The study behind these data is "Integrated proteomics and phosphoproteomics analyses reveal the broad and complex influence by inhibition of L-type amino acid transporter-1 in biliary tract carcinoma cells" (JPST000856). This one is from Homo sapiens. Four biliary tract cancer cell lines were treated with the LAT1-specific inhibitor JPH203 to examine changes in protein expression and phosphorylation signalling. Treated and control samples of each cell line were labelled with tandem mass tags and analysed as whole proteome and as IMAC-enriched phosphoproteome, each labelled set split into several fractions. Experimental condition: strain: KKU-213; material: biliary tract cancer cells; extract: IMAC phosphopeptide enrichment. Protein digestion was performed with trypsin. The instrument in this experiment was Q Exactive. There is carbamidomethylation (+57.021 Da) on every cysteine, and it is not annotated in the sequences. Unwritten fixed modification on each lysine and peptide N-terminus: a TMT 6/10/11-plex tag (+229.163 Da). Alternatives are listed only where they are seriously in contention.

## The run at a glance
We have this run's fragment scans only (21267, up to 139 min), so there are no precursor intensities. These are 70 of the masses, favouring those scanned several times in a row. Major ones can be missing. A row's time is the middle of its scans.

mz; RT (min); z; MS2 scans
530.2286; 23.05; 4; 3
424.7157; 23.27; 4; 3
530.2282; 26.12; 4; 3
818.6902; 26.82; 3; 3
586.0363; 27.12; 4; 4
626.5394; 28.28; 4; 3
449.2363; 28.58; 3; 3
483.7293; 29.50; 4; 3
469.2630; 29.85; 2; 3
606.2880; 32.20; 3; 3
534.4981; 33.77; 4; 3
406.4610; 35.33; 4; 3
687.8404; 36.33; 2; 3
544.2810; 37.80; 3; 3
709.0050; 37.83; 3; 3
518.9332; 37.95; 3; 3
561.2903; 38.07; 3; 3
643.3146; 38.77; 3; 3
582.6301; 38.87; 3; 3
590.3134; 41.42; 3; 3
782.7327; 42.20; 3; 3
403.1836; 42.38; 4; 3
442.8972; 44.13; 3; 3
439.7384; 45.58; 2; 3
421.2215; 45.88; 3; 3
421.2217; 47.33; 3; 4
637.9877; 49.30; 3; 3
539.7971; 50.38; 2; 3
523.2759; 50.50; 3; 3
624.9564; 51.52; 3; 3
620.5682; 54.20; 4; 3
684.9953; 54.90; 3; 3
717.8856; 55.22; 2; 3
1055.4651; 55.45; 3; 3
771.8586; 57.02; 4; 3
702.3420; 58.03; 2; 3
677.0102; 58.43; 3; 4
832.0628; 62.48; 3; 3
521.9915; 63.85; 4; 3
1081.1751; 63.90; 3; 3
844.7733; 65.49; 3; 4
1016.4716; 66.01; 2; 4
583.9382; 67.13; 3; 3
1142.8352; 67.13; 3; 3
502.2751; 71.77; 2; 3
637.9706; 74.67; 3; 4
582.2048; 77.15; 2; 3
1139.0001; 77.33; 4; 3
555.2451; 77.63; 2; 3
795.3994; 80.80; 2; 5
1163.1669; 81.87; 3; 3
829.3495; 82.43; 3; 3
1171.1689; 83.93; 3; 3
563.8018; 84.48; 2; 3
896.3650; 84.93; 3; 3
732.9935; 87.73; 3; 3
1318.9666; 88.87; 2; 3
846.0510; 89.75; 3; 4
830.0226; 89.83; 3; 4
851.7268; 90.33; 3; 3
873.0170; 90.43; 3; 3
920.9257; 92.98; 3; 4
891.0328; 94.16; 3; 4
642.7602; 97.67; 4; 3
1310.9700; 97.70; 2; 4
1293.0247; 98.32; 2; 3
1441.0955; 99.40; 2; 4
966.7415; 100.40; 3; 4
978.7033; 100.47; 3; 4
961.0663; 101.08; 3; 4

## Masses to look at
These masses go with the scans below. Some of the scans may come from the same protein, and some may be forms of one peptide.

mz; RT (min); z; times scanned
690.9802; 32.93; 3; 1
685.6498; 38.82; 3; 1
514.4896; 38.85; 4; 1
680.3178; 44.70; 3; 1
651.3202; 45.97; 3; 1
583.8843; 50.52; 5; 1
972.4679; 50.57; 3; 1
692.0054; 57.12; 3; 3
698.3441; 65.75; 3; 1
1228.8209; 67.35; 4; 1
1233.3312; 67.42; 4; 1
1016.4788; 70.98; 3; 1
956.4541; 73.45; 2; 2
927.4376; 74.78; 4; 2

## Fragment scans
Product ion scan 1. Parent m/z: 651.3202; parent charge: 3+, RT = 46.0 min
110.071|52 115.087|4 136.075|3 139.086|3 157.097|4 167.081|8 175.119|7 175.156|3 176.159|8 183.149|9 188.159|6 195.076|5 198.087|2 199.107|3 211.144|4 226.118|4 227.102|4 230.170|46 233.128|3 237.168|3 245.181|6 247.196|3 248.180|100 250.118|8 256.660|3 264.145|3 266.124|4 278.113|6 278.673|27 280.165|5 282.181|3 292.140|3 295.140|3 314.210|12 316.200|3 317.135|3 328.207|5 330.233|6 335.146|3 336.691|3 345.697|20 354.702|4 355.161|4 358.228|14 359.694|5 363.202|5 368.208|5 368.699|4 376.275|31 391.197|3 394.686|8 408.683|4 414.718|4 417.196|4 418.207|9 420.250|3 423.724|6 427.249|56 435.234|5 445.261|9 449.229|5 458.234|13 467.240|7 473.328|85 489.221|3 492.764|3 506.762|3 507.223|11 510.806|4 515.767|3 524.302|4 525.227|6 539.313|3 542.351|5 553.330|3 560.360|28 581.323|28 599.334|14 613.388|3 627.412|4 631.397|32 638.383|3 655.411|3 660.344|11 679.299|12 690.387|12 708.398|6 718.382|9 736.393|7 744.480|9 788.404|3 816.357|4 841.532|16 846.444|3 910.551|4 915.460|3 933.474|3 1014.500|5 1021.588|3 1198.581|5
Top hit: QS(ph)PGHQS(ph)PLASPK
Assignment confidence: high
Peak identities:
  110.071 H immonium
  183.149 internal-PL-CO
  211.144 internal-PL
  230.170 whole tag
  237.168 y2²⁺
  266.124 internal-HQ
  282.181 internal-PLA
  292.140 internal-PGH
  316.200 y4²⁺
  330.233 a1
  358.228 b1
  359.694 b5-H3PO4²⁺
  376.275 y1
  408.683 b5²⁺
  423.724 b6-H3PO4²⁺
  427.249 b2-H3PO4
  473.328 y2
  524.302 b3-H3PO4
  525.227 b2
  542.351 y3-H2O
  560.360 y3
  581.323 b4-H3PO4
  613.388 y4-H2O
  631.397 y4
  679.299 b4
  718.382 b5-H3PO4
  744.480 y5
  816.357 b5
  841.532 y6
  846.444 b6-H3PO4
  910.551 y7-H3PO4

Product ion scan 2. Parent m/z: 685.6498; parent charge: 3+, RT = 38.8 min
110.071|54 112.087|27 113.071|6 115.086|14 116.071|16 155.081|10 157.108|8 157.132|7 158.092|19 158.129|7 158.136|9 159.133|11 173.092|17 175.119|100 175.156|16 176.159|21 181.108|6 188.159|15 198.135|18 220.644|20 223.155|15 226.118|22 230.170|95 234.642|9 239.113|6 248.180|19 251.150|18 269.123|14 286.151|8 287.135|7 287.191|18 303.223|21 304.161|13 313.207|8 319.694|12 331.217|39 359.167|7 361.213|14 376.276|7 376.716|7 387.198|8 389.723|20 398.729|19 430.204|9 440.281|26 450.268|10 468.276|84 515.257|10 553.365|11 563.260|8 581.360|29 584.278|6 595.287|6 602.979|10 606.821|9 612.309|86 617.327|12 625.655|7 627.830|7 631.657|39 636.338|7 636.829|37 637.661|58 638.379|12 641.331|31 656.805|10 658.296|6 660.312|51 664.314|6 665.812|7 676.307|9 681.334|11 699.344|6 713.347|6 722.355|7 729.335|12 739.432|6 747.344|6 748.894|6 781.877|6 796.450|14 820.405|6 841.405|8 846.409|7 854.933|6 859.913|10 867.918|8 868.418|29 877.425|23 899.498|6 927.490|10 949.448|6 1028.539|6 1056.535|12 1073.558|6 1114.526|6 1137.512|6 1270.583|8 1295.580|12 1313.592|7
Top hit: THLGTGMERS(ph)PGAM(ox)ER
Assignment confidence: fairly high
Lower-ranked matches: THLGTGM(ox)ERS(ph)PGAMER, very low
The doubt is over which residue is modified.
Peak identities for the leading candidate:
  110.071 H immonium
  112.087 R-NH3 immonium
  157.108 y1-H2O
  158.092 y1-NH3
  175.119 y1
  226.118 internal-PGA
  230.170 whole tag
  234.642 b2²⁺
  286.151 y2-H2O
  287.135 y2-NH3
  303.223 a1
  304.161 y2
  319.694 b4²⁺
  331.217 b1
  361.213 b5-H2O²⁺
  387.198 y3-CH4SO
  389.723 b6-H2O²⁺
  398.729 b6²⁺
  440.281 a2
  450.268 b2-H2O
  468.276 b2
  515.257 y5-CH4SO
  553.365 a3
  581.360 b3
  606.821 b9²⁺
  612.309 y6-CH4SO
  638.379 b4
  641.331 b10-H3PO4²⁺
  658.296 y6-H2O
  664.314 parent-CH4SO³⁺
  676.307 y6
  739.432 b5
  796.450 b6
  899.498 a7
  927.490 b7
  1028.539 a8
  1056.535 b8

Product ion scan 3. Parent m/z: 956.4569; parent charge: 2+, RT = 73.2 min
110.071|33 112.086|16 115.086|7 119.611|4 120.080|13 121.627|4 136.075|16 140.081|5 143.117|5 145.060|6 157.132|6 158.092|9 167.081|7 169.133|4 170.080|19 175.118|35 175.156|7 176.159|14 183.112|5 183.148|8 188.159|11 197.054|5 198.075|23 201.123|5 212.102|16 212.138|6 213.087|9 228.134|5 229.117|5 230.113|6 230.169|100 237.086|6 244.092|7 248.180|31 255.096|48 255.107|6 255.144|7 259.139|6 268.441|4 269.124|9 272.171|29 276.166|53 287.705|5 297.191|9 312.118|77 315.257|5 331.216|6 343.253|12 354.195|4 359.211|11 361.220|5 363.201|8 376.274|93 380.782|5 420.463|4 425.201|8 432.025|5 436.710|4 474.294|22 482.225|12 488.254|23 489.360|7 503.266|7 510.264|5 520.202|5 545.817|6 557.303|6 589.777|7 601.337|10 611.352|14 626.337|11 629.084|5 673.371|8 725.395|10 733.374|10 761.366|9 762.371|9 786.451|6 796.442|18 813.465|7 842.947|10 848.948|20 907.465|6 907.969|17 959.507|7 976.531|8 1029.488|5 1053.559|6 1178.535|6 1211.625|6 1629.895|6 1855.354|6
Top hit: EELCPGNLS(ph)LVDTR
Assignment confidence: fairly high
Peak identities:
  112.086 R-NH3 immonium
  158.092 y1-NH3
  175.118 y1
  230.169 whole tag
  259.139 y2-NH3
  276.166 y2
  331.216 a1
  359.211 b1
  488.254 b2
  601.337 b3
  733.374 a4
  761.366 b4
  907.465 parent-H3PO4²⁺
  1029.488 b7
  1053.559 y10-H3PO4

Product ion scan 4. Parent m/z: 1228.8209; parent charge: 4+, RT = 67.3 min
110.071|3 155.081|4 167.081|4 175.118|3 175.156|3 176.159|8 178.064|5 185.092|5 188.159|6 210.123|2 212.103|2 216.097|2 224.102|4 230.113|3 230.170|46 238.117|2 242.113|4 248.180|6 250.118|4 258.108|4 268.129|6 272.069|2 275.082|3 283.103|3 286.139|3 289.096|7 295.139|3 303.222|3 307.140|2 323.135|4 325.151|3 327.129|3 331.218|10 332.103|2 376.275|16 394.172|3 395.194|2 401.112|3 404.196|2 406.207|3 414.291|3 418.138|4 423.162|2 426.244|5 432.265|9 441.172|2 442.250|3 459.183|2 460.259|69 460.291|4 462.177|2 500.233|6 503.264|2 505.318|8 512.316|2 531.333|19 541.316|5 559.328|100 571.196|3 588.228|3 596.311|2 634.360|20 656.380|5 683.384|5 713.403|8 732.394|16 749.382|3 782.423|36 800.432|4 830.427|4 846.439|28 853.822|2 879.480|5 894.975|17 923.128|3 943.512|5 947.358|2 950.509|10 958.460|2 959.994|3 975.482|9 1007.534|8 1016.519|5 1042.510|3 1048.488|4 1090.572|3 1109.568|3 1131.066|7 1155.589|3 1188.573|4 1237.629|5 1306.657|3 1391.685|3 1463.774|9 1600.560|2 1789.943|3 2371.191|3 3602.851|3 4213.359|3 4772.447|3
Top hit: TEVPGS(ph)PAGTEGNCQEATGPSTVDTQNEPLDMKEPDEEK
Assignment confidence: high
Peak identities:
  155.081 internal-PG
  167.081 internal-PS-H2O
  185.092 internal-PS
  212.103 internal-TQ-H2O
  224.102 internal-GPS-H2O
  230.113 internal-TQ
  230.170 whole tag
  242.113 internal-GPS
  258.108 internal-QE
  268.129 internal-PST-H2O
  275.082 internal-NC
  286.139 internal-PST
  289.096 internal-CQ
  303.222 a1
  331.218 b1
  332.103 internal-GNC
  376.275 y1
  418.138 internal-CQE
  432.265 a2
  442.250 b2-H2O
  459.183 internal-DTQN
  460.259 b2
  500.233 internal-PSTVD
  505.318 y2
  531.333 a3
  541.316 b3-H2O
  559.328 b3
  634.360 y3
  656.380 b4
  713.403 b5
  732.394 y8²⁺
  749.382 y4
  782.423 b6-H3PO4
  846.439 y5
  879.480 b7-H3PO4
  894.975 y11²⁺
  943.512 internal-PLDMKE
  950.509 b8-H3PO4
  958.460 y6-NH3
  975.482 y6
  1007.534 b9-H3PO4
  1016.519 y13²⁺
  1048.488 b8
  1131.066 y15²⁺
  1188.573 y16²⁺
  1237.629 b11-H3PO4
  1463.774 y8

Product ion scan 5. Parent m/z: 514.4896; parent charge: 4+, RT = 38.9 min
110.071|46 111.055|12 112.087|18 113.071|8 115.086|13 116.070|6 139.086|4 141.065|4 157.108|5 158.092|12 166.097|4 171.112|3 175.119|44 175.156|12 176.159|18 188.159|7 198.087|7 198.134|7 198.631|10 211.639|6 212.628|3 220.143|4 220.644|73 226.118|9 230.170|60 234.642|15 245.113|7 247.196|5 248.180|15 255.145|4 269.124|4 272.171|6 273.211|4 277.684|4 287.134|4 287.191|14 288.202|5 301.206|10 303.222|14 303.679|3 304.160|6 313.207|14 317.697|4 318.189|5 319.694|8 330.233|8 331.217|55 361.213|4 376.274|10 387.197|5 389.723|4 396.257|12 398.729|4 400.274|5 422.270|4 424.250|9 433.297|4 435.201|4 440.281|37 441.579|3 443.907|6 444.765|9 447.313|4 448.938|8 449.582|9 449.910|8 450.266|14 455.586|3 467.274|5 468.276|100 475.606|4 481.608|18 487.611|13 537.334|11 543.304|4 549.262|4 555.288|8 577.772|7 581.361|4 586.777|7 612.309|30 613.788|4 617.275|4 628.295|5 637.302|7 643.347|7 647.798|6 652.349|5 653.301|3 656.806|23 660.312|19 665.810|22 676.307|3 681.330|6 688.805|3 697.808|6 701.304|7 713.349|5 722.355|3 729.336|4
Same neutral mass as scan 2, in a different charge state and at about the same time. A modification may sit on another residue here, which would move the fragments between the two sites. Shared peaks include that scan's b1, b2, b2²⁺, b3, b4²⁺, y1 and y2.
Top hit: THLGT(ph)GM(ox)ERSPGAMER
Assignment confidence: low
Lower-ranked matches: THLGTGM(ox)ERS(ph)PGAMER, low
The doubt is over which residue is modified.
Peak identities for the leading candidate:
  110.071 H immonium
  112.087 R-NH3 immonium
  157.108 y1-H2O
  158.092 y1-NH3
  175.119 y1
  226.118 internal-PGA
  230.170 whole tag
  234.642 b2²⁺
  245.113 y4-NH3²⁺
  287.134 y2-NH3
  303.222 a1
  304.160 y2
  319.694 b4²⁺
  331.217 b1
  361.213 b5-H3PO4²⁺
  389.723 b6-H3PO4²⁺
  435.201 y3
  440.281 a2
  450.266 b2-H2O
  468.276 b2
  581.361 b3
  660.312 y6
  688.805 y13-H3PO4²⁺
  729.336 y7-H2O

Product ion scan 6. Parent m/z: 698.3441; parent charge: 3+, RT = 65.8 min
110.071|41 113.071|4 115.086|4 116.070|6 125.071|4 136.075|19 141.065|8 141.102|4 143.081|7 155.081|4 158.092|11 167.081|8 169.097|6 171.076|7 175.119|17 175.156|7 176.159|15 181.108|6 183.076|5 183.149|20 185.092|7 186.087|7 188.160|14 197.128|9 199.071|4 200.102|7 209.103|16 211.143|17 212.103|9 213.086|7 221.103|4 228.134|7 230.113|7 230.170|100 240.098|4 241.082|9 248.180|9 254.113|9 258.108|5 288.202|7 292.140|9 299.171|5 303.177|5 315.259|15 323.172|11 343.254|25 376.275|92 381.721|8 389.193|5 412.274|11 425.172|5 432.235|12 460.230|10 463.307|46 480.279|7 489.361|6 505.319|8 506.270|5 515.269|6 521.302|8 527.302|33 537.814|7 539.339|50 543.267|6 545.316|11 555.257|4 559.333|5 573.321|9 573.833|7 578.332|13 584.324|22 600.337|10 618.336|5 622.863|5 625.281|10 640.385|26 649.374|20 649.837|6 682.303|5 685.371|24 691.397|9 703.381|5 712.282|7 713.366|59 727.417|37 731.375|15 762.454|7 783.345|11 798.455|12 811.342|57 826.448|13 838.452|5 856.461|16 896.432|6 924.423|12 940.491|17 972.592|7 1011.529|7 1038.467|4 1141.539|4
Top hit: LS(ph)DGEINAQESTYK
Assignment confidence: high
Peak identities:
  136.075 Y immonium
  230.170 whole tag
  299.171 internal-INA
  315.259 a1
  343.254 b1
  376.275 y1
  412.274 b2-H3PO4
  527.302 b3-H3PO4
  539.339 y2
  584.324 b4-H3PO4
  625.281 b3
  640.385 y3
  682.303 b4
  713.366 b5-H3PO4
  727.417 y4
  783.345 a5
  811.342 b5
  826.448 b6-H3PO4
  838.452 y5-H2O
  856.461 y5
  896.432 a6
  924.423 b6
  940.491 b7-H3PO4
  1011.529 b8-H3PO4
  1038.467 b7

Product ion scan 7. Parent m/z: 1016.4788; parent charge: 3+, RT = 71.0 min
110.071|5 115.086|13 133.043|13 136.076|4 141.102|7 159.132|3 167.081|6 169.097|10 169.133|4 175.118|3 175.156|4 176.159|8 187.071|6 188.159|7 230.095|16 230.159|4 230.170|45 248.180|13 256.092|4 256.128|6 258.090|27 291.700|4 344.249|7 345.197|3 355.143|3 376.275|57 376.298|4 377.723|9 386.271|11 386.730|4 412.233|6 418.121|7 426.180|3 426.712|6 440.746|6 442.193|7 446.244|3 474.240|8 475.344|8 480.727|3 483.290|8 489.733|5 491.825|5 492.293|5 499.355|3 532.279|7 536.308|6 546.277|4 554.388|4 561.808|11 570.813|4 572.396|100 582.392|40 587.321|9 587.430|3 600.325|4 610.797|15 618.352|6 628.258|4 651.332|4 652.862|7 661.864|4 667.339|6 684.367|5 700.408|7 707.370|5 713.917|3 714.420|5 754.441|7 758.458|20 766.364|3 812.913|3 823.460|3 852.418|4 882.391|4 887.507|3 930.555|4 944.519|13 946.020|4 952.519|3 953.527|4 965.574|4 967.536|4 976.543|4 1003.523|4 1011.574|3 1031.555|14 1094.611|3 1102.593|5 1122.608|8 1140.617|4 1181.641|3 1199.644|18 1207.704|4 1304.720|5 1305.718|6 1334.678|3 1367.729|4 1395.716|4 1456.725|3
Top hit: RLT(ph)GDS(ph)GIELCPCPASGEGEPVK
Assignment confidence: fairly high
Peak identities:
  133.043 C(cam) immonium
  141.102 internal-PA-CO
  169.097 internal-PA
  187.071 internal-GE
  230.095 internal-CP-CO
  230.170 whole tag
  256.128 internal-PAS
  258.090 internal-CP
  291.700 b3-H3PO4²⁺
  355.143 internal-PCP
  376.275 y1
  377.723 b5-H3PO4²⁺
  386.271 b1
  418.121 internal-CPC
  426.180 internal-PCPA
  426.712 b5²⁺
  442.193 internal-PASGE
  475.344 y2
  489.733 b7-H3PO4²⁺
  499.355 b2
  546.277 b8-H3PO4²⁺
  554.388 y3-H2O
  572.396 y3
  582.392 b3-H3PO4
  600.325 y10²⁺
  610.797 b9-H3PO4²⁺
  667.339 b10-H3PO4²⁺
  754.441 b5-H3PO4
  758.458 y5
  852.418 b5
  887.507 y6
  944.519 y7
  1031.555 y8
  1102.593 y9
  1181.641 y10-H2O
  1199.644 y10
  1456.725 y12

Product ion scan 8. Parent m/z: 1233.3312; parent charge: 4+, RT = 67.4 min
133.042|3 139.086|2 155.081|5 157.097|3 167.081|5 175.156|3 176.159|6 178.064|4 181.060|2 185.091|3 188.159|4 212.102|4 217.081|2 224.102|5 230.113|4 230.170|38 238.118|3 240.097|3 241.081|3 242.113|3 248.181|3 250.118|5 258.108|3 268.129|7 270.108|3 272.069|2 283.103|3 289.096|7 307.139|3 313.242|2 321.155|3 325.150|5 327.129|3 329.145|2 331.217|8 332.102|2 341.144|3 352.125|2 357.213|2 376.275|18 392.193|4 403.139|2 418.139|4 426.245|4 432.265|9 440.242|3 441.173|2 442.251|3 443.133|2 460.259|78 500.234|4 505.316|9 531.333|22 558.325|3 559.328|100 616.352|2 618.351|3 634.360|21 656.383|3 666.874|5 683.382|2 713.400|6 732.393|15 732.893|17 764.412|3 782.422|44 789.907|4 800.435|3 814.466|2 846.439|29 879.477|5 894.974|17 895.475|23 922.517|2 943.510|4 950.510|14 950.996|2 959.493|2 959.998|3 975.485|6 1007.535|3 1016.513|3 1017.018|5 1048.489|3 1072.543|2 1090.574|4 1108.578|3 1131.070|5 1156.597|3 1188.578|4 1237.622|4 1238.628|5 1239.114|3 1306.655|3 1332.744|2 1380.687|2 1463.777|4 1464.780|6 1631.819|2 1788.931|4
Top hit: TEVPGSPAGT(ph)EGNCQEATGP(ox)STVDTQNEPLDMKEPDEEK at M+2
Assignment confidence: fairly high
Peak identities:
  133.042 C(cam) immonium
  155.081 internal-PG
  157.097 internal-SP-CO
  167.081 internal-SP-H2O
  185.091 internal-SP
  212.102 internal-TQ-H2O
  217.081 internal-DT
  224.102 internal-PGS-H2O
  230.113 internal-TQ
  230.170 whole tag
  240.097 internal-QE-H2O
  242.113 internal-PGS
  258.108 internal-QE
  289.096 internal-CQ
  329.145 internal-QEA
  331.217 b1
  332.102 internal-GNC
  341.144 internal-NEP
  376.275 y1
  403.139 internal-NCQ
  418.139 internal-CQE
  432.265 a2
  442.251 b2-H2O
  460.259 b2
  505.316 y2
  531.333 a3
  559.328 b3
  616.352 y3-H2O
  618.351 internal-MKE
  634.360 y3
  656.383 b4
  666.874 y7²⁺
  713.400 b5
  732.393 y8²⁺
  732.893 y8²⁺ M+1
  782.422 b6-H2O
  789.907 y9²⁺
  800.435 b6
  814.466 internal-PLDMK
  846.439 y5
  879.477 b7-H2O
  894.974 y11²⁺
  895.475 y11²⁺ M+1
  943.510 internal-PLDMKE
  950.510 b8-H2O
  959.493 y12²⁺
  959.998 y12²⁺ M+1
  975.485 y6
  1007.535 b9-H2O
  1016.513 y13²⁺
  1017.018 y13²⁺ M+1
  1108.578 b10-H3PO4
  1131.070 y15²⁺
  1188.578 y16²⁺
  1237.622 b11-H3PO4
  1238.628 b11-H3PO4 M+1
  1332.744 y7
  1463.777 y8
  1464.780 y8 M+1
  1788.931 y11

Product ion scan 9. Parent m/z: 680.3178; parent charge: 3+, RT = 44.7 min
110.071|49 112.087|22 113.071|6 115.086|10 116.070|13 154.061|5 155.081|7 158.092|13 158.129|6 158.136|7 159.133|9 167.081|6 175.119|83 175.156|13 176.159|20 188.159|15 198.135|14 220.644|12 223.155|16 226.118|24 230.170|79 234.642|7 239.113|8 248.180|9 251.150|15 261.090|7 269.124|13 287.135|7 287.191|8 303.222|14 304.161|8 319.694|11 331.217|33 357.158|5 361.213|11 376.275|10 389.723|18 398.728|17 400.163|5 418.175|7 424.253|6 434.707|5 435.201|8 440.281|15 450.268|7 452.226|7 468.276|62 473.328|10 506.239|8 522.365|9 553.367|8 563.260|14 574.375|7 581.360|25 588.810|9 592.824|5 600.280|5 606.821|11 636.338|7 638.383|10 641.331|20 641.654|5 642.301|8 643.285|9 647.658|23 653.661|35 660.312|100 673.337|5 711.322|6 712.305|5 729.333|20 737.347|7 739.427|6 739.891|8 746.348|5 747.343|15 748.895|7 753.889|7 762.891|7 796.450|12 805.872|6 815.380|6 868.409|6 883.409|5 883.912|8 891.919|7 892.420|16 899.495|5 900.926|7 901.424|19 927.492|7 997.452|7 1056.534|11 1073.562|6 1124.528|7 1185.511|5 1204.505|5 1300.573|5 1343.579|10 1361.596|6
Relative to scan 2, the neutral mass is about 16.00 Da lighter. Shared peaks include scan 2's b5, b6, b6²⁺, b7, b8, b9²⁺, y1 and y2. Shifted by that mass: scan 2's y6 to 660.312.
Top hit: THLGTGMERS(ph)PGAMER
Assignment confidence: high
Peak identities:
  110.071 H immonium
  112.087 R-NH3 immonium
  155.081 internal-PG
  158.092 y1-NH3
  175.119 y1
  223.155 internal-HL-CO
  226.118 internal-PGA
  230.170 whole tag
  234.642 b2²⁺
  251.150 internal-HL
  261.090 internal-ME
  287.135 y2-NH3
  303.222 a1
  304.161 y2
  319.694 b4²⁺
  331.217 b1
  357.158 internal-PGAM
  361.213 b5-H2O²⁺
  389.723 b6-H2O²⁺
  398.728 b6²⁺
  418.175 y3-NH3
  435.201 y3
  440.281 a2
  450.268 b2-H2O
  468.276 b2
  506.239 y4
  553.367 a3
  563.260 y5
  581.360 b3
  606.821 b9²⁺
  638.383 b4
  641.331 b10-H3PO4²⁺
  642.301 y6-H2O
  643.285 y6-NH3
  647.658 parent-H3PO4³⁺
  660.312 y6
  729.333 y7-H3PO4
  737.347 y14-H3PO4²⁺
  739.427 b5
  753.889 b13-H3PO4²⁺
  796.450 b6
  805.872 y15-H3PO4²⁺
  899.495 a7
  927.492 b7
  1056.534 b8

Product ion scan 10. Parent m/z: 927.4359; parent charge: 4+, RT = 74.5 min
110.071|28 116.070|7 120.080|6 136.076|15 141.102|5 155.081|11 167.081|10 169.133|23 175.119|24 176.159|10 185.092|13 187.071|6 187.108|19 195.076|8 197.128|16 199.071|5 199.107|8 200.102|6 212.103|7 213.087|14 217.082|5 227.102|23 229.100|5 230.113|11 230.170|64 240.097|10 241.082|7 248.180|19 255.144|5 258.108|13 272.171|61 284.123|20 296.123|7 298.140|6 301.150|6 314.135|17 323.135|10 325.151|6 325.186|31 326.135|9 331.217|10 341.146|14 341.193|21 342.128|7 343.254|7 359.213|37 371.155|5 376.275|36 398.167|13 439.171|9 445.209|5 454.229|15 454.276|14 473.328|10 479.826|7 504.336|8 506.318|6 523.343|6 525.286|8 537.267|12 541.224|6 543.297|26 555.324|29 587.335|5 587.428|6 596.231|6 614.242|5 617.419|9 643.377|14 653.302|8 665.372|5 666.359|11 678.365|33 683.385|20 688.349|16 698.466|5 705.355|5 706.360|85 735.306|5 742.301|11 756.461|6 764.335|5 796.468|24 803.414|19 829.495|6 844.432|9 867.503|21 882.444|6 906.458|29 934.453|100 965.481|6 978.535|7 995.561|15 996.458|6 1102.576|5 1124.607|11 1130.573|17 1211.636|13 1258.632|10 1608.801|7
Top hit: EPSYPMPVQETQAPESPGENSEQALQTLS(ph)PR
Assignment confidence: high
Peak identities:
  136.076 Y immonium
  155.081 internal-PG
  167.081 internal-PS-H2O
  169.133 internal-PV-CO
  175.119 y1
  185.092 internal-PS
  187.071 internal-GE
  197.128 internal-PV
  199.071 internal-ES-H2O
  199.107 internal-PE-CO
  200.102 internal-QA
  212.103 internal-TQ-H2O
  217.082 internal-ES
  227.102 internal-PE
  229.100 internal-PM
  230.113 internal-TQ
  230.170 whole tag
  240.097 internal-QE-H2O
  255.144 y2-NH3
  258.108 internal-QE
  272.171 y2
  284.123 internal-PGE
  296.123 internal-PES-H2O
  298.140 internal-APE
  301.150 internal-TQA
  314.135 internal-PES
  325.186 internal-PVQ
  331.217 a1
  341.193 y3-H3PO4
  359.213 b1
  371.155 internal-ESPG
  398.167 internal-PGEN
  439.171 y3
  445.209 internal-PSYP
  454.229 internal-PVQE
  454.276 y4-H3PO4
  525.286 b3-H2O
  543.297 b3
  555.324 y5-H3PO4
  614.242 internal-PGENSE
  653.302 y5
  678.365 a4
  683.385 y6-H3PO4
  688.349 b4-H2O
  706.360 b4
  764.335 y6-NH3
  796.468 y7-H3PO4
  803.414 b5
  867.503 y8-H3PO4
  906.458 a6
  934.453 b6
  965.481 y8
  995.561 y9-H3PO4
  1102.576 a8
  1124.607 y10-H3PO4
  1130.573 b8
  1211.636 y11-H3PO4
  1258.632 b9
  1608.801 y15-H3PO4

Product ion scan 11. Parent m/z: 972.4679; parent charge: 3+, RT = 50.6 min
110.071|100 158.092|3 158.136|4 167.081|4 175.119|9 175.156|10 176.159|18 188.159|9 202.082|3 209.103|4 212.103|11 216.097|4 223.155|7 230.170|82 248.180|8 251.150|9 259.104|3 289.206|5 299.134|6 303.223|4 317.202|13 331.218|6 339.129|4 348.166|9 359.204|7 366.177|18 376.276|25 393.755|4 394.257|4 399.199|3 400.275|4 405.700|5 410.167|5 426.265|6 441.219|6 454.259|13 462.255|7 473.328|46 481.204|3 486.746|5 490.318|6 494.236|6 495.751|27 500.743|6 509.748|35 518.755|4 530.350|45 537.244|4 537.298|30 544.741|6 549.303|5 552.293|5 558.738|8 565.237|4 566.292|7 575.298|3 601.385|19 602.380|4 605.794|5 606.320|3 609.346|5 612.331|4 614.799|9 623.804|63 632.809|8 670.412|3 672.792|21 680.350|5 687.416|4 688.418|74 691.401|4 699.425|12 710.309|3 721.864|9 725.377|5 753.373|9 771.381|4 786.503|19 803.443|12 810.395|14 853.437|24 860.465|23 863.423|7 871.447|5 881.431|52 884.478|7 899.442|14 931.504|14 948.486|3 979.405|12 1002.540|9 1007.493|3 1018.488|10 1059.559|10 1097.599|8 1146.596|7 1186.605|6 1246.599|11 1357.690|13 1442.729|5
Top hit: SHTSEGAHLDIT(ph)PNSGAAGN(deam)SAGPK
Assignment confidence: fairly high
Peak identities:
  110.071 H immonium
  202.082 internal-NS
  209.103 internal-AH
  212.103 internal-PN
  216.097 internal-SGA
  223.155 internal-HL-CO
  230.170 whole tag
  251.150 internal-HL
  259.104 internal-NSG
  289.206 a1
  299.134 internal-PNS
  317.202 b1
  366.177 internal-HLD
  376.276 y1
  405.700 b6-H2O²⁺
  426.265 a2
  441.219 b7-H2O²⁺
  454.259 b2
  473.328 y2
  509.748 b8-H2O²⁺
  518.755 b8²⁺
  530.350 y3
  537.298 b3-H2O
  566.292 b9-H2O²⁺
  575.298 b9²⁺
  601.385 y4
  623.804 b10-H2O²⁺
  632.809 b10²⁺
  670.412 y5-H2O
  680.350 b11-H2O²⁺
  688.418 y5
  753.373 b5-H2O
  771.381 b5
  803.443 y6
  810.395 b6-H2O
  860.465 y7
  871.447 a7
  881.431 b7-H2O
  899.442 b7
  931.504 y8
  1002.540 y9
  1018.488 b8-H2O
  1059.559 y10
  1146.596 y11
  1246.599 b10-H2O
  1357.690 y13

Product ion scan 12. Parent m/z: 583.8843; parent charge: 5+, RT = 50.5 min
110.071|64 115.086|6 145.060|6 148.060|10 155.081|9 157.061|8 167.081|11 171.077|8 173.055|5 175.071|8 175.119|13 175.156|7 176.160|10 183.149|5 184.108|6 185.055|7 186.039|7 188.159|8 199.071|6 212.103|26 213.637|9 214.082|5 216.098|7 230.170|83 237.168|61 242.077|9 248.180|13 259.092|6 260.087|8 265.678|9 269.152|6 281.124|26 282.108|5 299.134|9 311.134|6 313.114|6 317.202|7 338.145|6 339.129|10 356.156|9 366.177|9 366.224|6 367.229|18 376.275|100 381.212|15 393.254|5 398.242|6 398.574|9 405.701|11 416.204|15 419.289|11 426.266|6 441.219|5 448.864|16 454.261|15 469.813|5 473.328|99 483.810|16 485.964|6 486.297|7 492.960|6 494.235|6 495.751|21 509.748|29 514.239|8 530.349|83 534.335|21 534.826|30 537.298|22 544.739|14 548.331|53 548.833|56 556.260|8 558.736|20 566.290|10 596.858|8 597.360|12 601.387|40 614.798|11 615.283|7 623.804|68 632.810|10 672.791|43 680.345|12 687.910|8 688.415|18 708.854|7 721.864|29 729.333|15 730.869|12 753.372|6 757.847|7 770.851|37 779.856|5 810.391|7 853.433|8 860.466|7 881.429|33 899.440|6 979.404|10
The same neutral mass as scan 11, at another charge and at about the same time. A modification may sit on another residue here, which would move the fragments between the two sites. The peaks in common include scan 11's b1, b2, y1, y2, y3, y4, y5 and y7.
Top hit: SHT(ph)SEGAHLDITPNSGAAGN(deam)SAGPK
Assignment confidence: medium
Lower-ranked matches: SHT(ph)SEGAHLDITPNSGAAGNSAGPK at M+1, very low; SHT(ph)SEGAHLDITPN(deam)SGAAGNSAGPK, very low
A deamidated peptide is hard to tell from a heavier isotope of the unmodified one.
Peak identities for the leading candidate:
  110.071 H immonium
  145.060 internal-SG
  155.081 internal-GP
  173.055 internal-GN(deam)
  184.108 internal-PN-CO
  212.103 internal-PN
  216.098 internal-SGA
  230.170 whole tag
  237.168 y2²⁺
  242.077 internal-GN(deam)S-H2O
  260.087 internal-GN(deam)S
  265.678 y3²⁺
  269.152 b3-H3PO4²⁺
  281.124 internal-PNS-H2O
  299.134 internal-PNS
  317.202 b1
  356.156 internal-PNSG
  366.177 internal-HLD
  376.275 y1
  405.701 b6-H3PO4²⁺
  426.266 a2
  441.219 b7-H3PO4²⁺
  448.864 b10³⁺
  454.261 b2
  473.328 y2
  509.748 b8-H3PO4²⁺
  530.349 y3
  537.298 b3-H3PO4
  558.736 b8²⁺
  566.290 b9-H3PO4²⁺
  601.387 y4
  615.283 b9²⁺
  623.804 b10-H3PO4²⁺
  672.791 b10²⁺
  680.345 b11-H3PO4²⁺
  688.415 y5
  729.333 b11²⁺
  730.869 b12-H3PO4²⁺
  753.372 b5-H3PO4
  770.851 b12-H2O²⁺
  779.856 b12²⁺
  810.391 b6-H3PO4
  860.466 y7
  881.429 b7-H3PO4
  979.404 b7

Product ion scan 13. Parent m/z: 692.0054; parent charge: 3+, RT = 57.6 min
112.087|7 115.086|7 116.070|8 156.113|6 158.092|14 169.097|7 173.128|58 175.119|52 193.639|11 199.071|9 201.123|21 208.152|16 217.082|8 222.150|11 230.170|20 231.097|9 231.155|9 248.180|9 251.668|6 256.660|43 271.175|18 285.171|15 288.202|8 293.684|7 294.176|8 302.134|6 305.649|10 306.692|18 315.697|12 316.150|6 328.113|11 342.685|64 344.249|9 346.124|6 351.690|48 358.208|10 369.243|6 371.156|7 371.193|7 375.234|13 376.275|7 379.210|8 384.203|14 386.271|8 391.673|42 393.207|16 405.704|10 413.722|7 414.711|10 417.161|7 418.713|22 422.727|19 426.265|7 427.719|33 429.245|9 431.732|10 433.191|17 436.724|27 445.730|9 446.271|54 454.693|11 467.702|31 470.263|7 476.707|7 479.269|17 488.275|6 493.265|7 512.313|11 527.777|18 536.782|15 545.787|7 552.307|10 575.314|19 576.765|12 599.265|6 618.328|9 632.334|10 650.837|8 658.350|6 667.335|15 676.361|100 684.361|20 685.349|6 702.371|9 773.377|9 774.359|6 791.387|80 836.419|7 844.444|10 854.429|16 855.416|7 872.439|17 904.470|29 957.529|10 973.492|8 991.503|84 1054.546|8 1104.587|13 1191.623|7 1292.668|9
Top hit: RGS(ph)GDTSISIDTEASIR
Assignment confidence: high
Peak identities:
  112.087 R-NH3 immonium
  158.092 y1-NH3
  173.128 internal-SI-CO
  175.119 y1
  193.639 b1²⁺
  199.071 internal-DT-H2O
  201.123 internal-SI
  217.082 internal-DT
  222.150 b2²⁺
  230.170 whole tag
  231.097 internal-TE
  256.660 b3-H3PO4²⁺
  271.175 y2-NH3
  285.171 b4-H3PO4²⁺
  288.202 y2
  302.134 internal-TEA
  305.649 b3²⁺
  316.150 internal-SID
  328.113 internal-DTE-H2O
  342.685 b5-H3PO4²⁺
  346.124 internal-DTE
  358.208 y3-NH3
  375.234 y3
  386.271 b1
  391.673 b5²⁺
  393.207 b6-H3PO4²⁺
  417.161 internal-DTEA
  426.265 b2-NH3
  429.245 y4-NH3
  433.191 b6-H2O²⁺
  436.724 b7-H3PO4²⁺
  446.271 y4
  476.707 b7-H2O²⁺
  493.265 b8-H3PO4²⁺
  512.313 b3-H3PO4
  536.782 b9-H3PO4²⁺
  575.314 y5
  576.765 b9-H2O²⁺
  650.837 b11-H3PO4²⁺
  658.350 y6-H2O
  676.361 y6
  684.361 b5-H3PO4
  773.377 y7-H2O
  774.359 y7-NH3
  791.387 y7
  872.439 b7-H3PO4
  904.470 y8
  973.492 y9-H2O
  991.503 y9
  1104.587 y10
  1191.623 y11
  1292.668 y12

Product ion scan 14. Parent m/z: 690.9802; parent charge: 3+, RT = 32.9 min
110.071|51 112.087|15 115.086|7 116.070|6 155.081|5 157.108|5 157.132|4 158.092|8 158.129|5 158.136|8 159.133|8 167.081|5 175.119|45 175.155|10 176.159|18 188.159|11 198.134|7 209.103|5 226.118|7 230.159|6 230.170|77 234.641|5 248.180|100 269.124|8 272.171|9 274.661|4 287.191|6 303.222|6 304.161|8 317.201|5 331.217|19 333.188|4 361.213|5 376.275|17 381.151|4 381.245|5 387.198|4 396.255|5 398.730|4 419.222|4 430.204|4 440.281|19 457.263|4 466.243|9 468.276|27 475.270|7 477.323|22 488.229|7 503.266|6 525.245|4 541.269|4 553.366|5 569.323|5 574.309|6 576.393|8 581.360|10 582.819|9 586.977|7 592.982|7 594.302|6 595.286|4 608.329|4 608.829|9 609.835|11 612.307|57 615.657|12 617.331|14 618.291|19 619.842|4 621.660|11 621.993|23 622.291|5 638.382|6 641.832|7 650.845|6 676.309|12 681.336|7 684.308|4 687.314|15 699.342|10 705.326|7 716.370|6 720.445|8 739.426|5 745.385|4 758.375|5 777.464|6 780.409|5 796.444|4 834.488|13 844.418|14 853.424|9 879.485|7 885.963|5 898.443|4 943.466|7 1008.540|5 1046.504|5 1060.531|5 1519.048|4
Against scan 2, this peptide measures about 15.99 Da heavier. Recurring here: that scan's b3, b4, b5, b6, b6²⁺, y1, y2 and y6.
Top hit: THLGTGM(ox)ERS(ph)PGAM(ox)ER
Assignment confidence: fairly high
Peak identities:
  110.071 H immonium
  112.087 R-NH3 immonium
  157.108 y1-H2O
  158.092 y1-NH3
  175.119 y1
  226.118 internal-PGA
  230.170 whole tag
  234.641 b2²⁺
  303.222 a1
  304.161 y2
  331.217 b1
  361.213 b5-H2O²⁺
  387.198 y3-CH4SO
  398.730 b6²⁺
  440.281 a2
  468.276 b2
  553.366 a3
  581.360 b3
  612.307 y6-CH4SO
  638.382 b4
  676.309 y6
  739.426 b5
  796.444 b6
  879.485 b7-CH4SO

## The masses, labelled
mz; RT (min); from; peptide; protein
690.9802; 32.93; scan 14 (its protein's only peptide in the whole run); THLGTGM(ox)ERS(ph)PGAM(ox)ER; PTK2 (rests on one peptide)
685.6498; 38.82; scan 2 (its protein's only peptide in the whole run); THLGTGMERS(ph)PGAM(ox)ER (site uncertain); PTK2 (rests on one peptide)
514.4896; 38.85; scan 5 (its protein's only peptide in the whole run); THLGT(ph)GM(ox)ERSPGAMER (site uncertain); PTK2 (rests on one peptide)
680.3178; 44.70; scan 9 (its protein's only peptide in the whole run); THLGTGMERS(ph)PGAMER; PTK2 (rests on one peptide)
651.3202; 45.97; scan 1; QS(ph)PGHQS(ph)PLASPK; ZNF687
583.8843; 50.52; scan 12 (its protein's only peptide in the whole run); SHT(ph)SEGAHLDITPNSGAAGN(deam)SAGPK (uncertain); NDRG1 (rests on one peptide)
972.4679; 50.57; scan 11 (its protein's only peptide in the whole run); SHTSEGAHLDIT(ph)PNSGAAGN(deam)SAGPK; NDRG1 (rests on one peptide)
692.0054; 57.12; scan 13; RGS(ph)GDTSISIDTEASIR; LRRFIP1
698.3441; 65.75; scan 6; LS(ph)DGEINAQESTYK; QSER1
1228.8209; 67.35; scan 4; TEVPGS(ph)PAGTEGNCQEATGPSTVDTQNEPLDMKEPDEEK; LRRFIP1
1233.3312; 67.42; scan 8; TEVPGSPAGT(ph)EGNCQEATGP(ox)STVDTQNEPLDMKEPDEEK at M+2; LRRFIP1
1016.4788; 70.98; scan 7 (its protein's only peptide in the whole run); RLT(ph)GDS(ph)GIELCPCPASGEGEPVK; WBP1 (rests on one peptide)
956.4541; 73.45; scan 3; EELCPGNLS(ph)LVDTR; RSBN1L
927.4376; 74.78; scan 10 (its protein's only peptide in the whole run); EPSYPMPVQETQAPESPGENSEQALQTLS(ph)PR; MAVS (rests on one peptide)

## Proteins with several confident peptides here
- Scans 4, 8 and 13: 2 peptides of Leucine-rich repeat flightless-interacting protein 1 (LRRFIP1, Q32MZ4). These scans cover residues 118-134 and 516-554 of its 808 residues.